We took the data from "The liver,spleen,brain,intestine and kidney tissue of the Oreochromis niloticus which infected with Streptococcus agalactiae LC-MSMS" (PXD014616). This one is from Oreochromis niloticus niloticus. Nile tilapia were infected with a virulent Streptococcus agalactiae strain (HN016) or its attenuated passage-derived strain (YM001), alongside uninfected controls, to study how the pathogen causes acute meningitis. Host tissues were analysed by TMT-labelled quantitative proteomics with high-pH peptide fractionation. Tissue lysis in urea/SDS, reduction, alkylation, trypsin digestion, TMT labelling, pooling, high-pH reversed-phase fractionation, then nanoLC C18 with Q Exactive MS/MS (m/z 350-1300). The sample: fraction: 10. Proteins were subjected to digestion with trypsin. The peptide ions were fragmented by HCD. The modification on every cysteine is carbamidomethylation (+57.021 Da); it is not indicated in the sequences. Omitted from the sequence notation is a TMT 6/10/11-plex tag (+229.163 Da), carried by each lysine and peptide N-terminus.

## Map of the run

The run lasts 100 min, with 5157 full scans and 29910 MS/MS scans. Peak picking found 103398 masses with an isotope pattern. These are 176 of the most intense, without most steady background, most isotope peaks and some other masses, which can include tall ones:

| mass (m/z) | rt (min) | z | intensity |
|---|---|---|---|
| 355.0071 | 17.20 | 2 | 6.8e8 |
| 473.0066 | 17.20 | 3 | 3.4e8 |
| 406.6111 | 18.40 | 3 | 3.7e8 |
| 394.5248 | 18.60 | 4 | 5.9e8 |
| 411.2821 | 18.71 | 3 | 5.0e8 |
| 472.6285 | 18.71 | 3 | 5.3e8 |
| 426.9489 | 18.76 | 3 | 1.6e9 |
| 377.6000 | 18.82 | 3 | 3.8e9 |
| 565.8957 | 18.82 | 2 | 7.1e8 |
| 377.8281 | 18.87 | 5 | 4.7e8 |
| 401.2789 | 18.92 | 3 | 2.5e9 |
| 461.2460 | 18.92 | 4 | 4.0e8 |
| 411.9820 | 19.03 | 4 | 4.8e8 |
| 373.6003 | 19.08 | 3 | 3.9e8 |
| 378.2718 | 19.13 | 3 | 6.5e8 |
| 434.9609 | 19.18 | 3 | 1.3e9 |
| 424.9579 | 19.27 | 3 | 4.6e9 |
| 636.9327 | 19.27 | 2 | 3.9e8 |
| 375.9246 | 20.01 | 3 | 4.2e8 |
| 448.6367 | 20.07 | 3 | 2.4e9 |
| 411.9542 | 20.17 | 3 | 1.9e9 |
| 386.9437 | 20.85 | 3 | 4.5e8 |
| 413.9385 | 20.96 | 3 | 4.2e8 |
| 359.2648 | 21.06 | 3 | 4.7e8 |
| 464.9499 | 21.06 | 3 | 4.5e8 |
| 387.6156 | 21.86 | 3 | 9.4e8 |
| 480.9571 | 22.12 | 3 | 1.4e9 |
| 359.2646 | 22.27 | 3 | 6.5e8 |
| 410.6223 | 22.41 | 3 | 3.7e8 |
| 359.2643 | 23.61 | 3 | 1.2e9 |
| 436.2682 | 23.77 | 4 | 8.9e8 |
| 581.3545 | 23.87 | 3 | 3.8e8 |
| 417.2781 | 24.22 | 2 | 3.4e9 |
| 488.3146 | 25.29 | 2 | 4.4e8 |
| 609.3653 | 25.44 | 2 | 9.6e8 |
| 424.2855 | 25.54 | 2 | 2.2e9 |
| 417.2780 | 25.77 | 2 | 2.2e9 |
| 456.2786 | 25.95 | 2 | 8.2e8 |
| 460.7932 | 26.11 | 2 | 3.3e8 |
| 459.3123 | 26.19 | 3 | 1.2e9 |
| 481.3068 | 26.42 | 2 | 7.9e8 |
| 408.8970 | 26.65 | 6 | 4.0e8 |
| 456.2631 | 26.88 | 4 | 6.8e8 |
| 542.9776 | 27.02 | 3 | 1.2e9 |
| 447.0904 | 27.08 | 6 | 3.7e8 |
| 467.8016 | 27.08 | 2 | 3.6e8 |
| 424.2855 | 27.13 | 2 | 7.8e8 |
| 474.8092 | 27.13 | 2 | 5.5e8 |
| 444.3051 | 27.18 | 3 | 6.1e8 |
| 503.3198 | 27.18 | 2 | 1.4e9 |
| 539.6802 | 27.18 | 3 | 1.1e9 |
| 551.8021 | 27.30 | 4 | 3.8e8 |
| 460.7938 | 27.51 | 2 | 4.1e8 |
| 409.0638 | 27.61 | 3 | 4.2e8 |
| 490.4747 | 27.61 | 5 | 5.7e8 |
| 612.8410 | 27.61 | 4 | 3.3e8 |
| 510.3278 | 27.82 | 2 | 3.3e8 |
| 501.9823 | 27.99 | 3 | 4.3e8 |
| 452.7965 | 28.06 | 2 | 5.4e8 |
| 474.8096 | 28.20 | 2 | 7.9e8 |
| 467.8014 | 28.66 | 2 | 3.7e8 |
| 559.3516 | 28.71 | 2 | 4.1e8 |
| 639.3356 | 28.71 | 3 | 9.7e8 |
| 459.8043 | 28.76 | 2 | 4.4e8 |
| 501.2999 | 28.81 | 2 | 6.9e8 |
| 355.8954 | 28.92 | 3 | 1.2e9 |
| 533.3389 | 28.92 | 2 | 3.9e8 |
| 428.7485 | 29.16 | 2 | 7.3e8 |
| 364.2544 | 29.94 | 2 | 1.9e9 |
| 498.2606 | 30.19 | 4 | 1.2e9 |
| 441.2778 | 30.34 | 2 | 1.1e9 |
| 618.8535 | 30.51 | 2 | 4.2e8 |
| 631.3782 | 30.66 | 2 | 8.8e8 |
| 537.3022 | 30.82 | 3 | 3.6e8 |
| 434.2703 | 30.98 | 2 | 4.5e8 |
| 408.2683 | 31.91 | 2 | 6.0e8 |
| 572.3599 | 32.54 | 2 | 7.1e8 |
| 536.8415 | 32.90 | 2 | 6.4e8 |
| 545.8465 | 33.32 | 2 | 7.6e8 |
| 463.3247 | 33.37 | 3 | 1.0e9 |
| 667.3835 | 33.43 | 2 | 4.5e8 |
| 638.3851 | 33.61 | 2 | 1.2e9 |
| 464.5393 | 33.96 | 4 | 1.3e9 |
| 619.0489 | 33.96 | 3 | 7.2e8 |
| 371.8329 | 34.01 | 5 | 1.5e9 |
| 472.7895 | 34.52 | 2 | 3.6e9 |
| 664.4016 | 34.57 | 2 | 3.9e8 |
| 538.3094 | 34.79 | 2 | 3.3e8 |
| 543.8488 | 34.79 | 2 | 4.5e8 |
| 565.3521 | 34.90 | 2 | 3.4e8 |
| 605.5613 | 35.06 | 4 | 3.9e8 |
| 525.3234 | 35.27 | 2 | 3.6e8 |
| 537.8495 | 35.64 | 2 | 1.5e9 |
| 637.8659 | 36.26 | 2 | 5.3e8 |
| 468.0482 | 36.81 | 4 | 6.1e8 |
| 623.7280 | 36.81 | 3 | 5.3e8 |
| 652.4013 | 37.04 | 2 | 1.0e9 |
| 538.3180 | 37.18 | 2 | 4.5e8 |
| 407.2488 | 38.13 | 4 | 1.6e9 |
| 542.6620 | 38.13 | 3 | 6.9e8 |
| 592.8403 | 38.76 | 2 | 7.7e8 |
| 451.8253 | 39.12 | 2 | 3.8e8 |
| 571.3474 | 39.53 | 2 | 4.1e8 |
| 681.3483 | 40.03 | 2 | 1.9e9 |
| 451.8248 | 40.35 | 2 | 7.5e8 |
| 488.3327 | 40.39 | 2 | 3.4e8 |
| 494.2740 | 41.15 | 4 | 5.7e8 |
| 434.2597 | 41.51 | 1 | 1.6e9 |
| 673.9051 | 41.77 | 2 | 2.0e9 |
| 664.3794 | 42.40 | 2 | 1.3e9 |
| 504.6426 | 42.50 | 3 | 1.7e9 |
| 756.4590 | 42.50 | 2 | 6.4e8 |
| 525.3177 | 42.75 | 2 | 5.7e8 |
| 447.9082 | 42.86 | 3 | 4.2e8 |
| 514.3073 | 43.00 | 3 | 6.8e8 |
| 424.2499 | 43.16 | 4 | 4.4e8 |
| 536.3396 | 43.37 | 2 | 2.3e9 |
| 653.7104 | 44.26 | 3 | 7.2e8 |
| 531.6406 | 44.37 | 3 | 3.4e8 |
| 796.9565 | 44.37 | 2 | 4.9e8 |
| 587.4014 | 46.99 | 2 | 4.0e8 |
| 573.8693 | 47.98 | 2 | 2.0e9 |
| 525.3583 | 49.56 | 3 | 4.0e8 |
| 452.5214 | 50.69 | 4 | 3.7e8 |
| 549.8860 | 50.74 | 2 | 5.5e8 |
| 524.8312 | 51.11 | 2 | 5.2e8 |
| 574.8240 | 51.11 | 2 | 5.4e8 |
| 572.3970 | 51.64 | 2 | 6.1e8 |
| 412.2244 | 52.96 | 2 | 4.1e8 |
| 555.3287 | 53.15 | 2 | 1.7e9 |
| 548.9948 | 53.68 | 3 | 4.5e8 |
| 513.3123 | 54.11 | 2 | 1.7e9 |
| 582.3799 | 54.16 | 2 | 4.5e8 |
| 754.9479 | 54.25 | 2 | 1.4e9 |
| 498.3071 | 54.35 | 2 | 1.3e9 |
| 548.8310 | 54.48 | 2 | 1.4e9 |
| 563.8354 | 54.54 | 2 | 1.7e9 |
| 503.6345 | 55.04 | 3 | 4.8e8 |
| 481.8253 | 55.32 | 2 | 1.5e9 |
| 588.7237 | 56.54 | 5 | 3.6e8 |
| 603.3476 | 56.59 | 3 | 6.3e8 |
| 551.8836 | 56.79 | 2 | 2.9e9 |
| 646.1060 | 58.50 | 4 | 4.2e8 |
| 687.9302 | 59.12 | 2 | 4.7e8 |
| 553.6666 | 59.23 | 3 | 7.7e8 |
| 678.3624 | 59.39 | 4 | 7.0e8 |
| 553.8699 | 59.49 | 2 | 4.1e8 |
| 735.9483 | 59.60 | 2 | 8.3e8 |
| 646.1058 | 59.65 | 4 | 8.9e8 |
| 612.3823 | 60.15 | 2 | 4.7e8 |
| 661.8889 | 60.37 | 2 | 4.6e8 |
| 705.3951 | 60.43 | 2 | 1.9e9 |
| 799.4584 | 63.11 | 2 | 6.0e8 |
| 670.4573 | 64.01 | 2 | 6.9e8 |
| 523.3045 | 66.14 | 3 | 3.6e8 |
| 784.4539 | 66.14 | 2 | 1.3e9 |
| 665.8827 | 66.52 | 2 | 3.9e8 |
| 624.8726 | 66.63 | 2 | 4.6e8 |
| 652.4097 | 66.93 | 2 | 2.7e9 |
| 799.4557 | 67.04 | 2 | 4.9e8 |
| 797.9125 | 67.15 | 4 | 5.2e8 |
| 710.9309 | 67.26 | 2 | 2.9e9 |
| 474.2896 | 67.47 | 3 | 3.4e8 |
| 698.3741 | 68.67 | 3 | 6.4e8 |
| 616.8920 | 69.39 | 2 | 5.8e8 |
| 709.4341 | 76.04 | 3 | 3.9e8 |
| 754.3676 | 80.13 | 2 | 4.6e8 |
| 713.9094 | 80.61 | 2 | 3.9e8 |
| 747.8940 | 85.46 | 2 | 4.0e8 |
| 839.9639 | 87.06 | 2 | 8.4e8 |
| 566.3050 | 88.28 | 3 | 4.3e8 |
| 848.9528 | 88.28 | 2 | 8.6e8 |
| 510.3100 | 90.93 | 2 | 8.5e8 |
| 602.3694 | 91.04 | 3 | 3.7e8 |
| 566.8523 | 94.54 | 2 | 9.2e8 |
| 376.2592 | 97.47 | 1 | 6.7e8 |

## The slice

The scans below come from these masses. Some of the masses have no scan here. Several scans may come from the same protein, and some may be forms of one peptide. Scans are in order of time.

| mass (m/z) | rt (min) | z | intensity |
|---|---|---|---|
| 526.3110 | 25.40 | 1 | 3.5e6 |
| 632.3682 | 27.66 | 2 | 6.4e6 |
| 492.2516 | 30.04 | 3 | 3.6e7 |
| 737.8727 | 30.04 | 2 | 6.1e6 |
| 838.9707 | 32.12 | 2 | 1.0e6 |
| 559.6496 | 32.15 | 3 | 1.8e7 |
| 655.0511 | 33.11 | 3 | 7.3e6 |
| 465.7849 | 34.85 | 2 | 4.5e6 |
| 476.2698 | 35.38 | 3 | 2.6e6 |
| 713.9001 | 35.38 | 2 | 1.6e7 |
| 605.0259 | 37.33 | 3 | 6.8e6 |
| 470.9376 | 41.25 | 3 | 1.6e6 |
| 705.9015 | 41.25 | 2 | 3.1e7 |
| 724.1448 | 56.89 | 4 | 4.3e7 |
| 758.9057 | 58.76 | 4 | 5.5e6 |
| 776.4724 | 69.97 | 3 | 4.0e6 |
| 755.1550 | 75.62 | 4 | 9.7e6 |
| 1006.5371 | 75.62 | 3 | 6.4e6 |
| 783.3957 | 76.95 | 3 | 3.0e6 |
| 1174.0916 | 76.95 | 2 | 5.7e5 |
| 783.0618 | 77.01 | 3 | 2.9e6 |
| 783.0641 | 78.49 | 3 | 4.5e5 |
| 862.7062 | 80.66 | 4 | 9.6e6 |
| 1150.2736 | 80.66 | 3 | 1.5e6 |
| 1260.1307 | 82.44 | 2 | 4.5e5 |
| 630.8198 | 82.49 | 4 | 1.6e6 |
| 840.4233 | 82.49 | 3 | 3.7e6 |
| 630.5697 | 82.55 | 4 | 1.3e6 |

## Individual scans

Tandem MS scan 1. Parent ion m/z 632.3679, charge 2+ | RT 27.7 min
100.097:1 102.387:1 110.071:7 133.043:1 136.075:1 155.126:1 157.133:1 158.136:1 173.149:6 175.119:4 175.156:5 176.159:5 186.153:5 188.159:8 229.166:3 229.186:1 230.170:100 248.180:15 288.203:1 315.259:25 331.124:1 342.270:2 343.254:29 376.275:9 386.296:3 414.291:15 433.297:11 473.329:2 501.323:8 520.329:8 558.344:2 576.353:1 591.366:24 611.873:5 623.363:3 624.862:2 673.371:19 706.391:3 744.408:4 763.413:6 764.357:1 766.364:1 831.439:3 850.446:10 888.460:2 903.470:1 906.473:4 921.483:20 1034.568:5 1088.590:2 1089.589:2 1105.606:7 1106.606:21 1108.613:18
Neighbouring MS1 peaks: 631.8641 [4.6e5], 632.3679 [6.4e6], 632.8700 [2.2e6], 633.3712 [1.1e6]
Interpreted peaks: 230.17 -> intact tag, 315.26 -> a1, 331.12 -> internal ASGD, 343.25 -> b1, 376.28 -> y1, 386.30 -> a2, 414.29 -> b2, 433.30 -> y2, 473.33 -> a3, 501.32 -> b3, 520.33 -> y3, 558.34 -> b4, 591.37 -> y4, 623.36 -> prec-H2O++, 673.37 -> b5, 706.39 -> y5, 744.41 -> b6, 763.41 -> y6, 831.44 -> b7, 850.45 -> y7, 888.46 -> b8, 903.47 -> y8-H2O, 921.48 -> y8
Putative IDs:
#1 IASGDASGK [80%]
#2 LASGDASGK [15%]
The I/L forms fit the peaks equally well.
Source protein: WD repeat domain 1 (WDR1, I3KX23)

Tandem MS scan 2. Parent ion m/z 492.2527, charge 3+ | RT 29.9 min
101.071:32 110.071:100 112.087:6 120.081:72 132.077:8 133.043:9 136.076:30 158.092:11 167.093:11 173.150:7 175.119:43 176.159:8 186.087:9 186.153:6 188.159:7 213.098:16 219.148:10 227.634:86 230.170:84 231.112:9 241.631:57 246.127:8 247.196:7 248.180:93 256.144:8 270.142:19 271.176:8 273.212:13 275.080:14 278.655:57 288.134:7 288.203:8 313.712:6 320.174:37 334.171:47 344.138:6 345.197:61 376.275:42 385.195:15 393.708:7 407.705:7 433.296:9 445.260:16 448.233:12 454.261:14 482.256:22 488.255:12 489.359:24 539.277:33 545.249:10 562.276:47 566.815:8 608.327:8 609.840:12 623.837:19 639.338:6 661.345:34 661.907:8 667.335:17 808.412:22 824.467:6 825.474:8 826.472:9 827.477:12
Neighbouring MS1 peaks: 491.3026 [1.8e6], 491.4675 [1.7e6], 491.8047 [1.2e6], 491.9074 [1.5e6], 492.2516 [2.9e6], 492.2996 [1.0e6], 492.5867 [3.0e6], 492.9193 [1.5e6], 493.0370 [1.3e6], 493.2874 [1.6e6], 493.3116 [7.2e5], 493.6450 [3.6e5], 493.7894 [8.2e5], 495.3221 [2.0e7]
Interpreted peaks: 101.07 -> imm(Q), 110.07 -> imm(H), 112.09 -> imm(R-NH3), 120.08 -> imm(F), 133.04 -> imm(C(cam)), 158.09 -> y1-NH3, 175.12 -> y1, 186.09 -> internal GQ, 230.17 -> intact tag, 241.63 -> b2++, 270.14 -> b3++, 271.18 -> y2-NH3, 275.08 -> internal NC, 288.20 -> y2, 334.17 -> b4++, 345.20 -> b1, 407.71 -> b5++, 448.23 -> y3, 454.26 -> a2, 482.26 -> b2, 539.28 -> b3, 545.25 -> y4-NH3, 562.28 -> y4, 639.34 -> a4, 661.35 -> y5, 667.34 -> b4, 808.41 -> y6
Putative IDs:
#1 DHGQFVNCIR [99%]
Source protein: WD repeat domain 1 (WDR1, I3KX23)

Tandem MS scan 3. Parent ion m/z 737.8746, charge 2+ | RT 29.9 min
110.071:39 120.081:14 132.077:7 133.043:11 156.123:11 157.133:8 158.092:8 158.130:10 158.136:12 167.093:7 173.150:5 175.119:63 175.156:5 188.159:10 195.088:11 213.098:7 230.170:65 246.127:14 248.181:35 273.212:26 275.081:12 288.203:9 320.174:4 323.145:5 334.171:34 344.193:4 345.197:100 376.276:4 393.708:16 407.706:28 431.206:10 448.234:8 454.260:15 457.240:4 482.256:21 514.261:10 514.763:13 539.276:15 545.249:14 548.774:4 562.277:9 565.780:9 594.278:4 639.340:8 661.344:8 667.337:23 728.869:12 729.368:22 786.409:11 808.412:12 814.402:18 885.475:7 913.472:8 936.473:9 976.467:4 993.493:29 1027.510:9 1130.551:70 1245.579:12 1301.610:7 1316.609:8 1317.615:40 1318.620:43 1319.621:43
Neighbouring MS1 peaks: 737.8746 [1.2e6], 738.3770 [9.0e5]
Same neutral mass as scan 2, in a different charge state and at about the same time. Shared peaks include scan 2's b4, b5++, y1, y2, y3, y4, y5 and y6.
Interpreted peaks: 110.07 -> imm(H), 120.08 -> imm(F), 133.04 -> imm(C(cam)), 158.09 -> y1-NH3, 167.09 -> internal HG-CO, 175.12 -> y1, 195.09 -> internal HG, 230.17 -> intact tag, 275.08 -> internal NC, 288.20 -> y2, 323.15 -> internal HGQ, 345.20 -> b1, 407.71 -> b5++, 431.21 -> y3-NH3, 448.23 -> y3, 454.26 -> a2, 457.24 -> b6++, 482.26 -> b2, 514.26 -> b7++, 539.28 -> b3, 545.25 -> y4-NH3, 562.28 -> y4, 565.78 -> y9++, 594.28 -> b8++, 639.34 -> a4, 661.34 -> y5, 667.34 -> b4, 728.87 -> prec-H2O++, 729.37 -> prec-NH3++, 786.41 -> a5, 808.41 -> y6, 814.40 -> b5, 885.48 -> a6, 913.47 -> b6, 936.47 -> y7, 976.47 -> y8-NH3, 993.49 -> y8, 1027.51 -> b7, 1130.55 -> y9
Putative IDs:
#1 DHGQFVNCIR [99%]
Source protein: WD repeat domain 1 (WDR1, I3KX23)

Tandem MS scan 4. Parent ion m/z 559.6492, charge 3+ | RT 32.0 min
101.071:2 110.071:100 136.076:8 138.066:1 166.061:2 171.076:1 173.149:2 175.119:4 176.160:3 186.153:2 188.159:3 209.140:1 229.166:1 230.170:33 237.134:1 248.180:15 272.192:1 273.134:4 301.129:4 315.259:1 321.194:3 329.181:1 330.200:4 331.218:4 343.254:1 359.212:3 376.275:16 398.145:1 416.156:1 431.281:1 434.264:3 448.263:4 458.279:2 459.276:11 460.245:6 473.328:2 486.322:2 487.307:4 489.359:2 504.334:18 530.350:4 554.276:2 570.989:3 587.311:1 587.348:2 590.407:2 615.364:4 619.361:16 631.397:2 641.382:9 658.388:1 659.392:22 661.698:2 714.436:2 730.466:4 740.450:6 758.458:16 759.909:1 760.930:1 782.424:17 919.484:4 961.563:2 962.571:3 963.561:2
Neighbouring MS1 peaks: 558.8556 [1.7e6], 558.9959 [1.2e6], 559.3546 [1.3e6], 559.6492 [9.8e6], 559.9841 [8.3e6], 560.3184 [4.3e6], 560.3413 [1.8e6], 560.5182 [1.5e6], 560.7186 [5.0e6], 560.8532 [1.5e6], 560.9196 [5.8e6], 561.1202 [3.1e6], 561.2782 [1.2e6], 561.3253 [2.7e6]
Interpreted peaks: 101.07 -> imm(Q), 110.07 -> imm(H), 136.08 -> imm(Y), 209.14 -> internal VH-CO, 230.17 -> intact tag, 237.13 -> internal VH, 273.13 -> internal HY-CO, 301.13 -> internal HY, 329.18 -> internal QVT, 331.22 -> b1, 376.28 -> y1, 416.16 -> internal HYD, 431.28 -> a2, 448.26 -> b6++, 459.28 -> b2, 460.25 -> y5++, 486.32 -> y2-H2O, 487.31 -> y2-NH3, 504.33 -> y2, 530.35 -> a3, 587.31 -> b8++, 619.36 -> y3, 631.40 -> a4, 641.38 -> b4-H2O, 659.39 -> b4, 730.47 -> a5, 740.45 -> b5-H2O, 758.46 -> b5, 782.42 -> y4, 919.48 -> y5
Putative IDs:
#1 TQVTVHYDQK [99%]
Source protein: S-adenosylmethionine synthase (MAT1A, A0A669D5V5)

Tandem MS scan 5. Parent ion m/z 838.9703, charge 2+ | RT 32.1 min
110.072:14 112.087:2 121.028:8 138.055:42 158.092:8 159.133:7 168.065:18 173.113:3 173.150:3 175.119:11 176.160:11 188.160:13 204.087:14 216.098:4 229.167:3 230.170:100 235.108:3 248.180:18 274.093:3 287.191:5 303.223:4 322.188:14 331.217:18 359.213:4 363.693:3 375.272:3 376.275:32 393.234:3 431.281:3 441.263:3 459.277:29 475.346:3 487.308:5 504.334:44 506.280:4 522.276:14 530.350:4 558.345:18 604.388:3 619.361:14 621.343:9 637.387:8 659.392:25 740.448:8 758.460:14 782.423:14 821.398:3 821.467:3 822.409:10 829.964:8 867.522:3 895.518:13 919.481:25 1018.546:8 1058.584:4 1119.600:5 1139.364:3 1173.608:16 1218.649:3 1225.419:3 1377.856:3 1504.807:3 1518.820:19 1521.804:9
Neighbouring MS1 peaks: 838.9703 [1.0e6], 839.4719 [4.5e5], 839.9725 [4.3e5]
The same neutral mass as scan 4, at another charge and at about the same time. Recurring here: that scan's b2, b4, b5, y1, y2, y3, y4 and y5.
Interpreted peaks: 110.07 -> imm(H), 230.17 -> intact tag, 303.22 -> a1, 331.22 -> b1, 376.28 -> y1, 431.28 -> a2, 441.26 -> b2-H2O, 459.28 -> b2, 487.31 -> y2-NH3, 504.33 -> y2, 530.35 -> a3, 558.35 -> b3, 619.36 -> y3, 659.39 -> b4, 740.45 -> b5-H2O, 758.46 -> b5, 782.42 -> y4, 829.96 -> prec-H2O++, 867.52 -> a6, 895.52 -> b6, 919.48 -> y5, 1018.55 -> y6, 1058.58 -> b7, 1119.60 -> y7, 1173.61 -> b8
Putative IDs:
#1 TQVTVHYDQK [99%]
Source protein: S-adenosylmethionine synthase (MAT1A, A0A669D5V5)

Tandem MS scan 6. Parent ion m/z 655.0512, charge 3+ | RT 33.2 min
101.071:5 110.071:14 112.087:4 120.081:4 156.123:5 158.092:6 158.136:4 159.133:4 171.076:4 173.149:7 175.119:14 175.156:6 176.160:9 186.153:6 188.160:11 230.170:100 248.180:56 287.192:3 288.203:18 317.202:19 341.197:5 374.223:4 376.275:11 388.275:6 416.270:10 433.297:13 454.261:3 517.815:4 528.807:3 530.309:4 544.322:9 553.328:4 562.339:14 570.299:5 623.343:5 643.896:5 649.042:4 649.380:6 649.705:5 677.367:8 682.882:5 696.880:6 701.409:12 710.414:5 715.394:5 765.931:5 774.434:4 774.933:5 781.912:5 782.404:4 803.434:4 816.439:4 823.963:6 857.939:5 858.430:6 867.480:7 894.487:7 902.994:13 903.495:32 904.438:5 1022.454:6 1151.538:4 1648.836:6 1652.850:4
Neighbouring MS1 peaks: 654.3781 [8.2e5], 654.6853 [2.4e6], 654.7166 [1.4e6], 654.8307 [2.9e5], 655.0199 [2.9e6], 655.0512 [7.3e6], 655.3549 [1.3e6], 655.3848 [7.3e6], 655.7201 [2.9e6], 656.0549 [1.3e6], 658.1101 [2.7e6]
Interpreted peaks: 101.07 -> imm(Q), 230.17 -> intact tag, 317.20 -> b1, 376.28 -> y1, 388.28 -> a2, 416.27 -> b2, 433.30 -> y2, 517.82 -> y5++, 562.34 -> y3, 643.90 -> b8++, 649.38 -> prec-NH3+++, 677.37 -> y4, 701.41 -> b9++, 710.41 -> y9++, 715.39 -> b5, 765.93 -> b10++, 816.44 -> b6
Putative IDs:
#1 SVQGNTLKDEGK [99%]
Source protein: WD repeat domain 1 (WDR1, I3KX23)

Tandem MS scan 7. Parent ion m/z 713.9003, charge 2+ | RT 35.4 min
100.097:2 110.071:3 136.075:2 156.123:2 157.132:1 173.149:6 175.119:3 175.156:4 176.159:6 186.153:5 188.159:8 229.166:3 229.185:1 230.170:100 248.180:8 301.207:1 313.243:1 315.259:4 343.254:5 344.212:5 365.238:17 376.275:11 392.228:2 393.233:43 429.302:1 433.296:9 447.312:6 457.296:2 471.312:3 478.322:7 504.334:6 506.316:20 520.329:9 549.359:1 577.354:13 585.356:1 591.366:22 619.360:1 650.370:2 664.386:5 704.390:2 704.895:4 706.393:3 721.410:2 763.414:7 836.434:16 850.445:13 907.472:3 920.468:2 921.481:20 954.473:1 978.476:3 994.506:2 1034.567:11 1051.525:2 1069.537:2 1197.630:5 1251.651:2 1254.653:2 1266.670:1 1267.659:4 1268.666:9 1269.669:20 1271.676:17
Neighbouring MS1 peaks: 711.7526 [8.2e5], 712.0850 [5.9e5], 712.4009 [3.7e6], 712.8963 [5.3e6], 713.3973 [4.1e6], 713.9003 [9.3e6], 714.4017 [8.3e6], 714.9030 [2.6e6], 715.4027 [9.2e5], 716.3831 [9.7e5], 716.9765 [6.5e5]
Interpreted peaks: 136.08 -> imm(Y), 230.17 -> intact tag, 365.24 -> a1, 376.28 -> y1, 393.23 -> b1, 433.30 -> y2, 478.32 -> a2, 506.32 -> b2, 520.33 -> y3, 549.36 -> a3, 577.35 -> b3, 591.37 -> y4, 664.39 -> b4, 704.90 -> prec-H2O++, 706.39 -> y5, 721.41 -> b5, 763.41 -> y6, 836.43 -> b6, 850.45 -> y7, 907.47 -> b7, 921.48 -> y8, 994.51 -> b8, 1034.57 -> y9, 1051.53 -> b9
Putative IDs:
#1 YIASGDASGK [99%]
Source protein: WD repeat domain 1 (WDR1, I3KX23)

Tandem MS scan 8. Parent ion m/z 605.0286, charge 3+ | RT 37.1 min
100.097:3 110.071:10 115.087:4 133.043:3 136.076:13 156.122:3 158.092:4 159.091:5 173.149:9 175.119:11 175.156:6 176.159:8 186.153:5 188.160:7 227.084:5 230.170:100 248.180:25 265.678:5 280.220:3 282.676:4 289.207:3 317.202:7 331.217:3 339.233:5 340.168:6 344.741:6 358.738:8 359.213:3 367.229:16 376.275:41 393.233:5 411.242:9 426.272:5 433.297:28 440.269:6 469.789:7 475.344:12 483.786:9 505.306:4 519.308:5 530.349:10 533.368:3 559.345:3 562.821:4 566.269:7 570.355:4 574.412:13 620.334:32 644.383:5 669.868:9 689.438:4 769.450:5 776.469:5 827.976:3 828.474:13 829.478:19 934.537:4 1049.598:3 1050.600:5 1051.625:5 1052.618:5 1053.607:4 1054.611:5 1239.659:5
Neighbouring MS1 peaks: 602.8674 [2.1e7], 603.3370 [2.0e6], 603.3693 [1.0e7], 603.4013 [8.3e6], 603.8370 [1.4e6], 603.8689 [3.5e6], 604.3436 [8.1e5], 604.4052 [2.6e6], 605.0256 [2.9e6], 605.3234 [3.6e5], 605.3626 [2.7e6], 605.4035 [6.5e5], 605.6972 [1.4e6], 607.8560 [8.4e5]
Interpreted peaks: 136.08 -> imm(Y), 230.17 -> intact tag, 358.74 -> b2++, 376.28 -> y1, 440.27 -> b3++, 475.34 -> y2, 483.79 -> b4++, 519.31 -> b5++, 562.82 -> b6++, 574.41 -> y3, 620.33 -> b7++, 669.87 -> b8++, 689.44 -> y4, 776.47 -> y5, 934.54 -> y7, 1239.66 -> b7
Putative IDs:
#1 KEYSASDVVK [99%]
Source protein: WD repeat domain 1 (WDR1, I3KX23)

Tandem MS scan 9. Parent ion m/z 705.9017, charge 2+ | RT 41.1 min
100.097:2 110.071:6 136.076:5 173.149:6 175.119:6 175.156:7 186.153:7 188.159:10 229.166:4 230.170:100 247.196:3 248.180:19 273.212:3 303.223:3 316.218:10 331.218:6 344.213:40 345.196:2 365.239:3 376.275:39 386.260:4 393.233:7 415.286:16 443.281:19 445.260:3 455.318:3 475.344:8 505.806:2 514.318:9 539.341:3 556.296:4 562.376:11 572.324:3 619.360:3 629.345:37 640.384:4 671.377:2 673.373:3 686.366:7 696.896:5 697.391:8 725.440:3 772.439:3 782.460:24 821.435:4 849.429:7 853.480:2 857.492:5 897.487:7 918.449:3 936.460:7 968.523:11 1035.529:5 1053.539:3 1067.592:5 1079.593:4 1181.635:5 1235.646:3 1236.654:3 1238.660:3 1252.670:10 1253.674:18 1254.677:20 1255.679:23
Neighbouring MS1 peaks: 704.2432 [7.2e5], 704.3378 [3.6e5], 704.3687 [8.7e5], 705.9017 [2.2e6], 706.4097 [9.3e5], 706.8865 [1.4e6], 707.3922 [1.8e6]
Interpreted peaks: 136.08 -> imm(Y), 230.17 -> intact tag, 316.22 -> a1, 344.21 -> b1, 376.28 -> y1, 415.29 -> a2, 443.28 -> b2, 475.34 -> y2, 514.32 -> b3, 562.38 -> y3, 629.35 -> b4, 686.37 -> b5, 696.90 -> prec-H2O++, 697.39 -> prec-NH3++, 725.44 -> y4, 782.46 -> y5, 821.44 -> a6, 849.43 -> b6, 897.49 -> y6, 918.45 -> b7-H2O, 936.46 -> b7, 968.52 -> y7, 1035.53 -> b8, 1067.59 -> y8
Putative IDs:
#1 NVADGYSVK [99%]
Source protein: WD repeat domain 1 (WDR1, I3KX23)

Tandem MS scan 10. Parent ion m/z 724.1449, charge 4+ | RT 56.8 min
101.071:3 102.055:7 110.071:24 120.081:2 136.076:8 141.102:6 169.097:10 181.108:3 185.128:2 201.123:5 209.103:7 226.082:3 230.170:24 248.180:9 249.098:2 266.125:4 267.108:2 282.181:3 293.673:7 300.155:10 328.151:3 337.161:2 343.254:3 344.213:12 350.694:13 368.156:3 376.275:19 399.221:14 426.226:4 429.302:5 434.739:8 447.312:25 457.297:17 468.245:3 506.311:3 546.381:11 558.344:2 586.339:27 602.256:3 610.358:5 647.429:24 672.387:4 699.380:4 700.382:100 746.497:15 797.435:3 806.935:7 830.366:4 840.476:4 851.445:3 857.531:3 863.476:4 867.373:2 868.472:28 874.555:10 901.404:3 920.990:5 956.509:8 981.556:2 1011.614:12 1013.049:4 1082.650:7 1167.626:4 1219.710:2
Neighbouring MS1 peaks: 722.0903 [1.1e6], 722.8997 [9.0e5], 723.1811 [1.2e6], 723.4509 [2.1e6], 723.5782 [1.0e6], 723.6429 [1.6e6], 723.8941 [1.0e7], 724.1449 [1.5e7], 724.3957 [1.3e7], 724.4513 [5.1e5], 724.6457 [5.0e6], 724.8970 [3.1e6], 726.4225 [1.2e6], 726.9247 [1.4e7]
Interpreted peaks: 101.07 -> imm(Q), 102.06 -> imm(E), 110.07 -> imm(H), 136.08 -> imm(Y), 141.10 -> internal PA-CO, 169.10 -> internal PA, 181.11 -> internal HA-CO, 185.13 -> internal AI, 201.12 -> internal VT, 209.10 -> internal HA, 230.17 -> intact tag, 249.10 -> internal EH-H2O, 266.13 -> internal HQ, 267.11 -> internal EH, 282.18 -> internal PAI, 300.16 -> internal IAD, 337.16 -> internal AHQ, 344.21 -> b1, 368.16 -> internal TEH, 376.28 -> y1, 429.30 -> a2, 447.31 -> y2, 457.30 -> b2, 468.25 -> internal PAIAD, 506.31 -> y7++, 546.38 -> y3, 558.34 -> a3, 586.34 -> b3, 610.36 -> y9++, 647.43 -> y4, 672.39 -> a4, 699.38 -> y17+++, 700.38 -> b4, 746.50 -> y5, 797.44 -> b5, 806.94 -> y12++, 840.48 -> a6, 851.45 -> b6-NH3, 857.53 -> y6-NH3, 863.48 -> y13++, 868.47 -> b6, 874.56 -> y6, 920.99 -> y14++, 956.51 -> y15++, 981.56 -> b7, 1011.61 -> y7, 1013.05 -> y16++, 1082.65 -> y8, 1167.63 -> b9, 1219.71 -> y9
Putative IDs:
#1 NIENPAIADIYTEHAHQVTVAK at M+1 [99%]
Source protein: WD repeat domain 1 (WDR1, I3KX23)

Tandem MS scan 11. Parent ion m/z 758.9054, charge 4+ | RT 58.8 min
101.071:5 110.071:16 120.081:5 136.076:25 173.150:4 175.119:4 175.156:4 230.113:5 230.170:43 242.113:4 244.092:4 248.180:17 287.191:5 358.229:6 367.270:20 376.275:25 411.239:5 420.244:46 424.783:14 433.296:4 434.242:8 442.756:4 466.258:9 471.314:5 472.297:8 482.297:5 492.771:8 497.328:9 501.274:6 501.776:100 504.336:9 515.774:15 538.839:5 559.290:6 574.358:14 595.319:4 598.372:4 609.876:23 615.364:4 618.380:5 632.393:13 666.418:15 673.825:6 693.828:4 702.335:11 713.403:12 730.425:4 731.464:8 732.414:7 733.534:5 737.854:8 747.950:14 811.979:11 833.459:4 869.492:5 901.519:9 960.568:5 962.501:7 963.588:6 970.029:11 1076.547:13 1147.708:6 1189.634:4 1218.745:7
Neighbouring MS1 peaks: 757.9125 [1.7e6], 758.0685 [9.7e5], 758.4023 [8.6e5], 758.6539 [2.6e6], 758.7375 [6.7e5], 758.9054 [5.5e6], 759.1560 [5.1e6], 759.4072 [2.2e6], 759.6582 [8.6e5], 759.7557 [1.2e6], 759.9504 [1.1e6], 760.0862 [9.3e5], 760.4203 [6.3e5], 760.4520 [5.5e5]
Interpreted peaks: 136.08 -> imm(Y), 230.17 -> intact tag, 244.09 -> internal DGA, 287.19 -> b1, 367.27 -> y2++, 376.28 -> y1, 424.78 -> y3++, 482.30 -> y4++, 497.33 -> b3, 538.84 -> y5++, 574.36 -> y6++, 598.37 -> b4, 609.88 -> y7++, 666.42 -> y8++, 713.40 -> b5, 733.53 -> y2, 747.95 -> y9++, 811.98 -> y11++, 869.49 -> y12++, 963.59 -> y4, 970.03 -> y14++, 1147.71 -> y6, 1218.75 -> y7
Putative IDs:
#1 GPITDM(ox)AYSNDGAYLAAIDDKK [99%]
Source protein: WD repeat domain 1 (WDR1, I3KX23)

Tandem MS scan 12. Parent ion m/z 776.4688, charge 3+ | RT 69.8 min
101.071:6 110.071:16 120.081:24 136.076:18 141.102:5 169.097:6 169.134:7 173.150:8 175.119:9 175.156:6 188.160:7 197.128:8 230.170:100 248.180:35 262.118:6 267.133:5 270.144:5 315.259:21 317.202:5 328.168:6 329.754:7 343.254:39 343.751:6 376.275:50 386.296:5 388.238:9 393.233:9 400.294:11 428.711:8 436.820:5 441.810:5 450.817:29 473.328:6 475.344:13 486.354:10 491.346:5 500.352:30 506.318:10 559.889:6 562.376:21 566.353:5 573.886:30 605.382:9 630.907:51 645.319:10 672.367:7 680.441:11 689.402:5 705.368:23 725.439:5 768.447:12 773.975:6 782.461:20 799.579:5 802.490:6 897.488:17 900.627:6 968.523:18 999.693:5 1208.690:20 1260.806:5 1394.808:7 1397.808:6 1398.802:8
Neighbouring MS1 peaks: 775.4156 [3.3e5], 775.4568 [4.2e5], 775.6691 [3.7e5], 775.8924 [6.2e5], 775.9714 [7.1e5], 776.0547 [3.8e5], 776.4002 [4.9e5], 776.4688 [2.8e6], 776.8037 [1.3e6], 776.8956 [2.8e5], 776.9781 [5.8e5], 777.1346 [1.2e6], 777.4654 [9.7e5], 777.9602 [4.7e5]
Relative to scan 9, the neutral mass is about 916.60 Da heavier. Shared peaks include scan 9's y1, y2, y3, y4, y5, y6 and y7. Shifted by that mass: that scan's b1 to 1260.81 (b7 here).
Interpreted peaks: 120.08 -> imm(F), 136.08 -> imm(Y), 230.17 -> intact tag, 262.12 -> internal FN, 343.75 -> b2++, 376.28 -> y1, 400.29 -> b3++, 441.81 -> b4-H2O++, 450.82 -> b4++, 475.34 -> y2, 491.35 -> b5-H2O++, 500.35 -> b5++, 562.38 -> y3, 573.89 -> b6++, 630.91 -> b7++, 680.44 -> b8++, 725.44 -> y4, 782.46 -> y5, 799.58 -> b3, 897.49 -> y6, 900.63 -> b4, 968.52 -> y7, 999.69 -> b5, 1260.81 -> b7
Putative IDs:
#1 KVITVFNVADGYSVK [99%]
Source protein: WD repeat domain 1 (WDR1, I3KX23)

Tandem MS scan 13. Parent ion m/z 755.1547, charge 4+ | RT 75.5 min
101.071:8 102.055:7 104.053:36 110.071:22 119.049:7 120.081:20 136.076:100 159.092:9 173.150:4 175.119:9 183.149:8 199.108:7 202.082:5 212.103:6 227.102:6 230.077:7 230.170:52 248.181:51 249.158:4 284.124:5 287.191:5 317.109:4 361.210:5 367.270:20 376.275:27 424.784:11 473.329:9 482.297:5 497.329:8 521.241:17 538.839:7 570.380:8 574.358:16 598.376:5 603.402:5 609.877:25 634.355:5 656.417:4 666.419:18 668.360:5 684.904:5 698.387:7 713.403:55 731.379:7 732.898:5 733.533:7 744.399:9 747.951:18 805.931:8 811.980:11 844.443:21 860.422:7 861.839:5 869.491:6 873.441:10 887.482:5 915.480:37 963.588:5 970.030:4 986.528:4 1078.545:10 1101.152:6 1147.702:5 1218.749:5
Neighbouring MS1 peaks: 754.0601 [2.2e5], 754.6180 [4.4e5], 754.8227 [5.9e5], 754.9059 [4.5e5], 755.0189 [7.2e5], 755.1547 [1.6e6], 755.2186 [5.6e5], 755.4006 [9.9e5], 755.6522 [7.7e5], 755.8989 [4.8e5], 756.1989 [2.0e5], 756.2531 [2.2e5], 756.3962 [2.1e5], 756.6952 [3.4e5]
Interpreted peaks: 104.05 -> imm(M), 136.08 -> imm(Y), 202.08 -> internal SN, 230.08 -> internal ND, 230.17 -> intact tag, 287.19 -> b1, 317.11 -> internal SND, 367.27 -> y2++, 376.28 -> y1, 424.78 -> y3++, 482.30 -> y4++, 497.33 -> b3, 538.84 -> y5++, 570.38 -> a4, 574.36 -> y6++, 598.38 -> b4, 609.88 -> y7++, 666.42 -> y8++, 713.40 -> b5, 733.53 -> y2, 747.95 -> y9++, 811.98 -> y11++, 844.44 -> b6, 869.49 -> y12++, 887.48 -> a7, 915.48 -> b7, 963.59 -> y4, 970.03 -> y14++, 1078.55 -> b8, 1147.70 -> y6, 1218.75 -> y7
Putative IDs:
#1 GPITDMAYSNDGAYLAAIDDKK at M+1 [99%]
Source protein: WD repeat domain 1 (WDR1, I3KX23)

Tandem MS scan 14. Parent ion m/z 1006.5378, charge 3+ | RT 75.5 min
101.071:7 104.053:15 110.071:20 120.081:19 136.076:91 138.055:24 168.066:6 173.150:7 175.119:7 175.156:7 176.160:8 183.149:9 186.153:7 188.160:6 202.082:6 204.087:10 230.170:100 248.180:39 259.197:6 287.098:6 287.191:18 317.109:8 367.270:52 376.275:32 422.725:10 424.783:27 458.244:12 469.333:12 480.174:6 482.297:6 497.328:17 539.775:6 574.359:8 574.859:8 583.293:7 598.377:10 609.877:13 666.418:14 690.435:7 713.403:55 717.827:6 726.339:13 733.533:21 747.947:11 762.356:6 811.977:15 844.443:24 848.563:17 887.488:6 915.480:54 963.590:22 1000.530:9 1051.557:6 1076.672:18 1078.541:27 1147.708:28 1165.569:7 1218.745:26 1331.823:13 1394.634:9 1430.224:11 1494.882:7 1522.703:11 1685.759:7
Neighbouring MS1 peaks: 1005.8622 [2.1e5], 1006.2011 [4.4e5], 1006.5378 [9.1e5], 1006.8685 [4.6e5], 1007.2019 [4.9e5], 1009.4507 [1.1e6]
Interpreted peaks: 104.05 -> imm(M), 136.08 -> imm(Y), 202.08 -> internal SN, 230.17 -> intact tag, 259.20 -> a1, 287.10 -> internal NDG, 287.19 -> b1, 317.11 -> internal SND, 367.27 -> y2++, 376.28 -> y1, 424.78 -> y3++, 469.33 -> a3, 480.17 -> internal YSND, 482.30 -> y4++, 497.33 -> b3, 574.36 -> y6++, 574.86 -> y6++ isotope, 598.38 -> b4, 609.88 -> y7++, 666.42 -> y8++, 713.40 -> b5, 733.53 -> y2, 747.95 -> y9++, 811.98 -> y11++, 844.44 -> b6, 848.56 -> y3, 887.49 -> a7, 915.48 -> b7, 963.59 -> y4, 1000.53 -> prec-NH3+++, 1051.56 -> y15++, 1076.67 -> y5, 1078.54 -> b8, 1147.71 -> y6, 1165.57 -> b9, 1218.75 -> y7, 1331.82 -> y8, 1394.63 -> b11, 1494.88 -> y9, 1522.70 -> b13, 1685.76 -> b14
Putative IDs:
#1 GPITDMAYSNDGAYLAAIDDKK at M+1 [99%]
Source protein: WD repeat domain 1 (WDR1, I3KX23)

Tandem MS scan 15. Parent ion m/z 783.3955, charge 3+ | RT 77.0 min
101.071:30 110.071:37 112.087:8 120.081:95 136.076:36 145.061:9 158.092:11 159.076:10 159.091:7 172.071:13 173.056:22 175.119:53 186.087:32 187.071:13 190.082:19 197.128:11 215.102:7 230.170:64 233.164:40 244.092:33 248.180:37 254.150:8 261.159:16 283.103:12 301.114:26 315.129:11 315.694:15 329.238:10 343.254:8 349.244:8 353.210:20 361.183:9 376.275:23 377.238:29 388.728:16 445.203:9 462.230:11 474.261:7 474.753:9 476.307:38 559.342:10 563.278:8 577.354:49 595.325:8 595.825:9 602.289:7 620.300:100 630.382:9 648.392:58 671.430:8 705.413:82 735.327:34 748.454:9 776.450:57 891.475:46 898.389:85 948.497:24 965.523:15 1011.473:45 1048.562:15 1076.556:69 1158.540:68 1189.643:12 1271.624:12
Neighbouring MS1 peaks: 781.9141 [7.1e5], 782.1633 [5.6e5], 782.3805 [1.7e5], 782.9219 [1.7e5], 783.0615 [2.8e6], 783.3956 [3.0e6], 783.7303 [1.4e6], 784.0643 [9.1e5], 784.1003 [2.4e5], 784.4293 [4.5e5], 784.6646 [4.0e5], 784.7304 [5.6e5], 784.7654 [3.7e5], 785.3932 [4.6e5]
Interpreted peaks: 101.07 -> imm(Q), 112.09 -> imm(R-NH3), 120.08 -> imm(F), 136.08 -> imm(Y), 145.06 -> internal DG-CO, 158.09 -> y1-NH3, 159.08 -> internal GT, 173.06 -> internal DG, 175.12 -> y1, 186.09 -> internal GQ, 187.07 -> internal AD, 230.17 -> intact tag, 233.16 -> internal IF-CO, 244.09 -> internal GAD, 261.16 -> internal IF, 301.11 -> internal DGQ, 315.13 -> internal AGAD, 349.24 -> a1, 361.18 -> y3, 377.24 -> b1, 445.20 -> y4-NH3, 462.23 -> y4, 476.31 -> b2, 559.34 -> b3-H2O, 563.28 -> y5, 577.35 -> b3, 602.29 -> y6-H2O, 620.30 -> y6, 630.38 -> b4-H2O, 648.39 -> b4, 705.41 -> b5, 735.33 -> y7, 748.45 -> a6, 776.45 -> b6, 891.48 -> b7, 898.39 -> y8, 948.50 -> b8, 1011.47 -> y9, 1048.56 -> a9, 1076.56 -> b9, 1158.54 -> y10, 1189.64 -> b10, 1271.62 -> y11
Putative IDs:
#1 FVTAGADGQIFIYDGTTGER at M+1 [99%]
Source protein: WD repeat domain 1 (WDR1, I3KX23)

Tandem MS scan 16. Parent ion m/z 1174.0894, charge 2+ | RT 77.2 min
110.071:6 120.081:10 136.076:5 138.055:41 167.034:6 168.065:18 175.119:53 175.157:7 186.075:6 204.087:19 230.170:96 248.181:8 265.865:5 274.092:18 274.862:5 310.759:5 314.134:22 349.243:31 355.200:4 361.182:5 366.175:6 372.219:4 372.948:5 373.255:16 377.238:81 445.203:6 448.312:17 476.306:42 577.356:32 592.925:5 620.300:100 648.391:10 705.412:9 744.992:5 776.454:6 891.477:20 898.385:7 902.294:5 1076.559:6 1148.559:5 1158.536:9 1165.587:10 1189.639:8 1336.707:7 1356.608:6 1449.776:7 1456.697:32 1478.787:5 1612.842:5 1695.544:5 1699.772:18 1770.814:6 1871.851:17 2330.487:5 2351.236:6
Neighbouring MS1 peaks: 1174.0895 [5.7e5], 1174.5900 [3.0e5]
Interpreted peaks: 120.08 -> imm(F), 136.08 -> imm(Y), 175.12 -> y1, 230.17 -> intact tag, 349.24 -> a1, 361.18 -> y3, 377.24 -> b1, 445.20 -> y4-NH3, 448.31 -> a2, 476.31 -> b2, 577.36 -> b3, 620.30 -> y6, 648.39 -> b4, 705.41 -> b5, 776.45 -> b6, 891.48 -> b7, 898.39 -> y8, 1076.56 -> b9, 1158.54 -> y10, 1165.59 -> prec-NH3++, 1189.64 -> b10, 1336.71 -> b11, 1449.78 -> b12, 1456.70 -> y13, 1612.84 -> b13, 1699.77 -> y16, 1770.81 -> y17, 1871.85 -> y18
Putative IDs:
#1 FVTAGADGQIFIYDGTTGER [99%]
Source protein: WD repeat domain 1 (WDR1, I3KX23)

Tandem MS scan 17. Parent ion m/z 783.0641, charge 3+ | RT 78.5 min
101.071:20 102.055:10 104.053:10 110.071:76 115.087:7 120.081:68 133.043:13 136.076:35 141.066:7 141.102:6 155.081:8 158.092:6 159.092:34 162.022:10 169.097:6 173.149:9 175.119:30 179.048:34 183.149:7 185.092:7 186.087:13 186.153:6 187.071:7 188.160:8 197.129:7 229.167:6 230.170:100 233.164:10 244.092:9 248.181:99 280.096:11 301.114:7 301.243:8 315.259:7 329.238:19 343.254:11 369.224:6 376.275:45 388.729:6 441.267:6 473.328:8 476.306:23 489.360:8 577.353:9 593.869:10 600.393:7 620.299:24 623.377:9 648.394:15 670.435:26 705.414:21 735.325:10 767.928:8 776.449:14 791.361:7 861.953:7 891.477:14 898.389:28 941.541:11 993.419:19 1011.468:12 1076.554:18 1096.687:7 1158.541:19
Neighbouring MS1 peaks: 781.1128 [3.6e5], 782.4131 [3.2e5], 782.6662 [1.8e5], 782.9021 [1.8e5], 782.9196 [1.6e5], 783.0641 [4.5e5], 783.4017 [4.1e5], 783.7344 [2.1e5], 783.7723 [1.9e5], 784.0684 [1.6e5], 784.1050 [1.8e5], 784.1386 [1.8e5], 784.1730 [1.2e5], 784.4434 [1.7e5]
The same neutral mass as scan 16, in a different charge state. Shared peaks include scan 16's b5, b6, b7, b9, y1, y6, y8 and y10.
Interpreted peaks: 101.07 -> imm(Q), 102.06 -> imm(E), 120.08 -> imm(F), 136.08 -> imm(Y), 158.09 -> y1-NH3, 175.12 -> y1, 230.17 -> intact tag, 244.09 -> internal GAD, 301.11 -> internal DGQ, 476.31 -> b2, 577.35 -> b3, 620.30 -> y6, 648.39 -> b4, 705.41 -> b5, 735.33 -> y7, 776.45 -> b6, 891.48 -> b7, 898.39 -> y8, 1011.47 -> y9, 1076.55 -> b9, 1158.54 -> y10
Putative IDs:
#1 FVTAGADGQIFIYDGTTGER [98%]
Source protein: WD repeat domain 1 (WDR1, I3KX23)

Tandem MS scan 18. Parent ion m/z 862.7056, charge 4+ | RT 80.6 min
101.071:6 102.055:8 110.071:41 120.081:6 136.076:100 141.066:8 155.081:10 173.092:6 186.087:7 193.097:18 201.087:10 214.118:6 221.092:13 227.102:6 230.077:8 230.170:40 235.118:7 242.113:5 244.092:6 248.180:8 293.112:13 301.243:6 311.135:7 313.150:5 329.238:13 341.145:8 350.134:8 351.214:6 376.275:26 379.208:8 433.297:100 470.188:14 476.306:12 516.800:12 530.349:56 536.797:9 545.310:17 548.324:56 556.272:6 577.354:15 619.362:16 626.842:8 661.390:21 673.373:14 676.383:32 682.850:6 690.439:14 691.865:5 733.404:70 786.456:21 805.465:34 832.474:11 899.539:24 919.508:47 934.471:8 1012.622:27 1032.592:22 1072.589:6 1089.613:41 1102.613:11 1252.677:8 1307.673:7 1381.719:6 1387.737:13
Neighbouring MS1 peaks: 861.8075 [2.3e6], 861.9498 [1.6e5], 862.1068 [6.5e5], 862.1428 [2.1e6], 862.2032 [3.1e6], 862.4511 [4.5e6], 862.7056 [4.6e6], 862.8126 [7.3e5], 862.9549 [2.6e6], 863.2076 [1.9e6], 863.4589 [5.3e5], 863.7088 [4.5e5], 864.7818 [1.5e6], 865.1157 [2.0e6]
Interpreted peaks: 102.06 -> imm(E), 110.07 -> imm(H), 120.08 -> imm(F), 136.08 -> imm(Y), 155.08 -> internal PG, 173.09 -> internal TA, 186.09 -> internal GGA, 193.10 -> internal GY-CO, 201.09 -> internal EA, 214.12 -> internal VGG, 221.09 -> internal GY, 230.08 -> internal DN, 230.17 -> intact tag, 235.12 -> internal HP, 244.09 -> internal GAD, 293.11 -> internal YE, 301.24 -> a1, 313.15 -> internal PGGT, 329.24 -> b1, 350.13 -> internal GYE, 376.28 -> y1, 379.21 -> internal GALH, 433.30 -> y2, 476.31 -> b2, 548.32 -> y3, 577.35 -> b3, 619.36 -> y4, 676.38 -> y5, 690.44 -> b4, 733.40 -> y6, 805.47 -> b5, 832.47 -> y7, 919.51 -> b6, 1032.59 -> b7, 1072.59 -> b8-NH3, 1089.61 -> b8, 1252.68 -> b9, 1307.67 -> b24++, 1381.72 -> b10, 1387.74 -> y14
Putative IDs:
#1 VFTLDNLGYEAEVGALHPGGTTAAVGGADGK at M+2 [99%]
Source protein: WD repeat domain 1 (WDR1, I3KX23)

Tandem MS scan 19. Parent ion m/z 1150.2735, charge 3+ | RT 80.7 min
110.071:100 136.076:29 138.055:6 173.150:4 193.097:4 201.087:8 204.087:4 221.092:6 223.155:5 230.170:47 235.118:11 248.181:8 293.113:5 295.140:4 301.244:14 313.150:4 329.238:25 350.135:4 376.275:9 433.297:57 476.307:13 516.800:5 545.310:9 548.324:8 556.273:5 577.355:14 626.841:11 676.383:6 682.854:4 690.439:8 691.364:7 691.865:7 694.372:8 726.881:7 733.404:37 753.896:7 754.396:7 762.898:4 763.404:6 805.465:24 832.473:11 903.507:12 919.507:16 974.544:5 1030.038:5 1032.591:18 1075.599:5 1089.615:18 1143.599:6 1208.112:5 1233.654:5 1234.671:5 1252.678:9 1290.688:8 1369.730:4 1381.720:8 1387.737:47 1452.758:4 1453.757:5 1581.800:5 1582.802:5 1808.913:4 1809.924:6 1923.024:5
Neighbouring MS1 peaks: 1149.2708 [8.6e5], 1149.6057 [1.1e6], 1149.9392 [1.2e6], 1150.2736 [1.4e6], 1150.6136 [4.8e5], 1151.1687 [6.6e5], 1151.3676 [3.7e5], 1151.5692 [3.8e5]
Interpreted peaks: 110.07 -> imm(H), 136.08 -> imm(Y), 193.10 -> internal GY-CO, 201.09 -> internal EA, 221.09 -> internal GY, 230.17 -> intact tag, 235.12 -> internal HP, 293.11 -> internal YE, 301.24 -> a1, 313.15 -> internal PGGT, 329.24 -> b1, 350.14 -> internal GYE, 376.28 -> y1, 433.30 -> y2, 476.31 -> b2, 548.32 -> y3, 577.36 -> b3, 676.38 -> y5, 690.44 -> b4, 694.37 -> y14++, 733.40 -> y6, 753.90 -> y15-H2O++, 754.40 -> y15-H2O++ isotope, 762.90 -> y15++, 763.40 -> y15++ isotope, 805.47 -> b5, 832.47 -> y7, 903.51 -> y8, 919.51 -> b6, 974.54 -> y9, 1030.04 -> b17++, 1032.59 -> b7, 1075.60 -> y10, 1089.62 -> b8, 1143.60 -> prec-NH3+++, 1233.65 -> y12, 1234.67 -> b9-H2O, 1252.68 -> b9, 1290.69 -> y13, 1369.73 -> y14-H2O, 1381.72 -> b10, 1387.74 -> y14, 1452.76 -> b11, 1453.76 -> b11 isotope, 1581.80 -> b12, 1582.80 -> b12 isotope, 1808.91 -> b15, 1809.92 -> b15 isotope
Putative IDs:
#1 VFTLDNLGYEAEVGALHPGGTTAAVGGADGK at M+3 [99%]
Source protein: WD repeat domain 1 (WDR1, I3KX23)

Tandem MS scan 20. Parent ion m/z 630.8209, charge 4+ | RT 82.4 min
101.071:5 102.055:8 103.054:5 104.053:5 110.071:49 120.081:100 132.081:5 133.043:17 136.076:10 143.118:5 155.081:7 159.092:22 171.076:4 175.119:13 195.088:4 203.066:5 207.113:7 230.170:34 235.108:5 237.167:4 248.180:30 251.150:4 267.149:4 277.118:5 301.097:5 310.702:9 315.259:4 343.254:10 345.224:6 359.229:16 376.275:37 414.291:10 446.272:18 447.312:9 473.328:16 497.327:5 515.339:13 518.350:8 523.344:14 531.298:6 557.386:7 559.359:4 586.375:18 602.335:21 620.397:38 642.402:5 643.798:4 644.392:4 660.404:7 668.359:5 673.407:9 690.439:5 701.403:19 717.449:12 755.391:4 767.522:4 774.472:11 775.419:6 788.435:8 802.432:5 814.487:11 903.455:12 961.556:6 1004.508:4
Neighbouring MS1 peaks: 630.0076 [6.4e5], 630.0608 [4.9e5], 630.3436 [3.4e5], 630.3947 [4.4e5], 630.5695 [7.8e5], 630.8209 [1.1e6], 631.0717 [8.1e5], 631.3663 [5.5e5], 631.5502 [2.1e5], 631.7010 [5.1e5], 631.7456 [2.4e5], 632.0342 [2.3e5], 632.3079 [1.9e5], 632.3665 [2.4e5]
Interpreted peaks: 102.06 -> imm(E), 120.08 -> imm(F), 133.04 -> imm(C(cam)), 155.08 -> internal GP, 203.07 -> internal SD, 207.11 -> internal SF-CO, 230.17 -> intact tag, 235.11 -> internal SF, 277.12 -> internal FE, 310.70 -> y3++, 315.26 -> a1, 343.25 -> b1, 359.23 -> y4++, 376.28 -> y1, 414.29 -> b2, 497.33 -> b3-H2O, 515.34 -> b3, 523.34 -> y2, 586.38 -> b4, 620.40 -> y3, 673.41 -> b5, 717.45 -> y4, 774.47 -> y5, 788.44 -> b6, 903.46 -> b7, 1004.51 -> b8
Putative IDs:
#1 LATASDDTCASFFEGPPFK at M+1 [99%]
Source protein: WD repeat domain 1 (WDR1, I3KX23)

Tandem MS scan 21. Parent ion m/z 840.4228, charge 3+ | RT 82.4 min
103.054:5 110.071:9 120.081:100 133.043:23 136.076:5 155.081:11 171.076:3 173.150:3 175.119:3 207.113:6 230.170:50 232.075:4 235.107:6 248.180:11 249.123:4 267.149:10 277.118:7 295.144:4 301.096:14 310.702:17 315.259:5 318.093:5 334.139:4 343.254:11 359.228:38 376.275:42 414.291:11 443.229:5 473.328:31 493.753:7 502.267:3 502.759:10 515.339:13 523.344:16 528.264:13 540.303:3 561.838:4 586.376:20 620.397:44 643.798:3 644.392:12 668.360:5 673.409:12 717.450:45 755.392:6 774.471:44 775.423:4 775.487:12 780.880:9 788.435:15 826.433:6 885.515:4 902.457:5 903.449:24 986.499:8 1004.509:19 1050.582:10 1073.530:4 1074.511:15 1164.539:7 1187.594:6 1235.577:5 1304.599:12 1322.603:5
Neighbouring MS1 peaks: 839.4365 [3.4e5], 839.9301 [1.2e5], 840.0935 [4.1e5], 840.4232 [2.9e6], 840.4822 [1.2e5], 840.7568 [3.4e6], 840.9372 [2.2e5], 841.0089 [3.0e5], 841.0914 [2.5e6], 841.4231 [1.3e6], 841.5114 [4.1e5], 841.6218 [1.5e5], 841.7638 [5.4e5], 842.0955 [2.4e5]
Interpreted peaks: 120.08 -> imm(F), 133.04 -> imm(C(cam)), 155.08 -> internal GP, 207.11 -> internal SF-CO, 230.17 -> intact tag, 232.08 -> internal CA, 235.11 -> internal SF, 249.12 -> internal FE-CO, 267.15 -> internal FF-CO, 277.12 -> internal FE, 295.14 -> internal FF, 310.70 -> y3++, 315.26 -> a1, 318.09 -> internal SDD, 334.14 -> internal FEG, 343.25 -> b1, 359.23 -> y4++, 376.28 -> y1, 414.29 -> b2, 515.34 -> b3, 523.34 -> y2, 586.38 -> b4, 620.40 -> y3, 673.41 -> b5, 717.45 -> y4, 774.47 -> y5, 788.44 -> b6, 986.50 -> b8-H2O, 1004.51 -> b8, 1050.58 -> y7, 1164.54 -> b9, 1235.58 -> b10, 1304.60 -> b11-H2O, 1322.60 -> b11
Putative IDs:
#1 LATASDDTCASFFEGPPFK [99%]
Source protein: WD repeat domain 1 (WDR1, I3KX23)

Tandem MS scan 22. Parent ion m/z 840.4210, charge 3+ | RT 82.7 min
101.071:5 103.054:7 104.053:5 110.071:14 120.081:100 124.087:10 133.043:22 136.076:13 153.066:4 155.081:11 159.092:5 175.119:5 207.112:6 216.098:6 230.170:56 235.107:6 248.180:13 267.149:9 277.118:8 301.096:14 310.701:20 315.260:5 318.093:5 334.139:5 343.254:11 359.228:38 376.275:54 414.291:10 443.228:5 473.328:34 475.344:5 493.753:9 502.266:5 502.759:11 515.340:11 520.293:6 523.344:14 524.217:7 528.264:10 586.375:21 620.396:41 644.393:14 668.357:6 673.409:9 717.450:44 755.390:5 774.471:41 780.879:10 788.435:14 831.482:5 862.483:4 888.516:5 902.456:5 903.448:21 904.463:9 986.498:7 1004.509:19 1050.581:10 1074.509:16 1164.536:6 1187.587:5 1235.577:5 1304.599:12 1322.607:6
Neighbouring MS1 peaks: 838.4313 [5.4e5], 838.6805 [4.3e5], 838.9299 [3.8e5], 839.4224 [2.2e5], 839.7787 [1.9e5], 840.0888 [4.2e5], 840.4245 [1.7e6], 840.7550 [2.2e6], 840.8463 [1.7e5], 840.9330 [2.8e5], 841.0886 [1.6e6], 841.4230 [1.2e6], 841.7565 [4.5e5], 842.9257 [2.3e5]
The same precursor as scan 21 and at about the same time. The peaks in common include scan 21's y1, y2, y3, y3++, y4, y4++, y5 and y7.
Interpreted peaks: 120.08 -> imm(F), 133.04 -> imm(C(cam)), 155.08 -> internal GP, 207.11 -> internal SF-CO, 230.17 -> intact tag, 235.11 -> internal SF, 277.12 -> internal FE, 310.70 -> y3++, 315.26 -> a1, 318.09 -> internal SDD, 334.14 -> internal FEG, 343.25 -> b1, 359.23 -> y4++, 376.28 -> y1, 414.29 -> b2, 515.34 -> b3, 523.34 -> y2, 586.38 -> b4, 620.40 -> y3, 673.41 -> b5, 717.45 -> y4, 774.47 -> y5, 788.44 -> b6, 986.50 -> b8-H2O, 1004.51 -> b8, 1050.58 -> y7, 1164.54 -> b9, 1235.58 -> b10, 1304.60 -> b11-H2O, 1322.61 -> b11
Putative IDs:
#1 LATASDDTCASFFEGPPFK [99%]
Source protein: WD repeat domain 1 (WDR1, I3KX23)
Likely interfering peptide: YFQSFGDLSTNAAIMGNPK, charge 3, m/z 840.44; its peaks: 473.33 -> y2, 644.39 -> y4, 668.36 -> b3, 755.39 -> b4, 888.52 -> y6, 902.46 -> b5, 1074.51 -> b7, 1187.59 -> b8

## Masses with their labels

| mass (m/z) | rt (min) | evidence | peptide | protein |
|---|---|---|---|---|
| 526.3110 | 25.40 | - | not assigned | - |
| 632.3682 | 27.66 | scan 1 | IASGDASGK (I or L uncertain) | WDR1 |
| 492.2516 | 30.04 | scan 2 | DHGQFVNCIR | WDR1 |
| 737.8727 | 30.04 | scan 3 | DHGQFVNCIR | WDR1 |
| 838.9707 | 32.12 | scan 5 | TQVTVHYDQK | MAT1A |
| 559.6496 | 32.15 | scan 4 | TQVTVHYDQK | MAT1A |
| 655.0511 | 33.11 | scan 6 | SVQGNTLKDEGK | WDR1 |
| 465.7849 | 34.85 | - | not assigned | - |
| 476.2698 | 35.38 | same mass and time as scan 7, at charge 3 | YIASGDASGK | WDR1 |
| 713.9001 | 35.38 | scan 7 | YIASGDASGK | WDR1 |
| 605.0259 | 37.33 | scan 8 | KEYSASDVVK | WDR1 |
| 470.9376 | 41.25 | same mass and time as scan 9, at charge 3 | NVADGYSVK | WDR1 |
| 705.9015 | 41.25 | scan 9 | NVADGYSVK | WDR1 |
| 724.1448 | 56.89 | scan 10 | NIENPAIADIYTEHAHQVTVAK at M+1 | WDR1 |
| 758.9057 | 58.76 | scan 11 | GPITDM(ox)AYSNDGAYLAAIDDKK | WDR1 |
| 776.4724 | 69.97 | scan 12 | KVITVFNVADGYSVK | WDR1 |
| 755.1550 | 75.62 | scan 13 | GPITDMAYSNDGAYLAAIDDKK at M+1 | WDR1 |
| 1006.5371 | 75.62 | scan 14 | GPITDMAYSNDGAYLAAIDDKK at M+1 | WDR1 |
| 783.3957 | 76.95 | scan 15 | FVTAGADGQIFIYDGTTGER at M+1 | WDR1 |
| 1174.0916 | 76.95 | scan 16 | FVTAGADGQIFIYDGTTGER | WDR1 |
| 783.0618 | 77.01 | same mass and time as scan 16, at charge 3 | FVTAGADGQIFIYDGTTGER | WDR1 |
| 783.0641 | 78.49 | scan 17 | FVTAGADGQIFIYDGTTGER | WDR1 |
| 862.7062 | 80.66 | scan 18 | VFTLDNLGYEAEVGALHPGGTTAAVGGADGK at M+2 | WDR1 |
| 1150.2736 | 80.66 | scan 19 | VFTLDNLGYEAEVGALHPGGTTAAVGGADGK at M+3 | WDR1 |
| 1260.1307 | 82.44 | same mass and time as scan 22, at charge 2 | LATASDDTCASFFEGPPFK | WDR1 |
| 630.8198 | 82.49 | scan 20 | LATASDDTCASFFEGPPFK at M+1 | WDR1 |
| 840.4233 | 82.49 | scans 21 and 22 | LATASDDTCASFFEGPPFK | WDR1 |
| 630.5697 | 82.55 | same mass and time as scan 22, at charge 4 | LATASDDTCASFFEGPPFK | WDR1 |

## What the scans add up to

- Scans 1, 2, 3, 6, 7, 8, 9, 10, 11, 12, 13, 14, 15, 16, 17, 18, 19, 20, 21 and 22: 12 peptides of WD repeat domain 1 (WDR1, I3KX23). These scans cover residues 44-65, 72-81, 162-180, 187-196, 204-223, 396-405, 438-468, 473-484 and 490-525 of its 606 residues.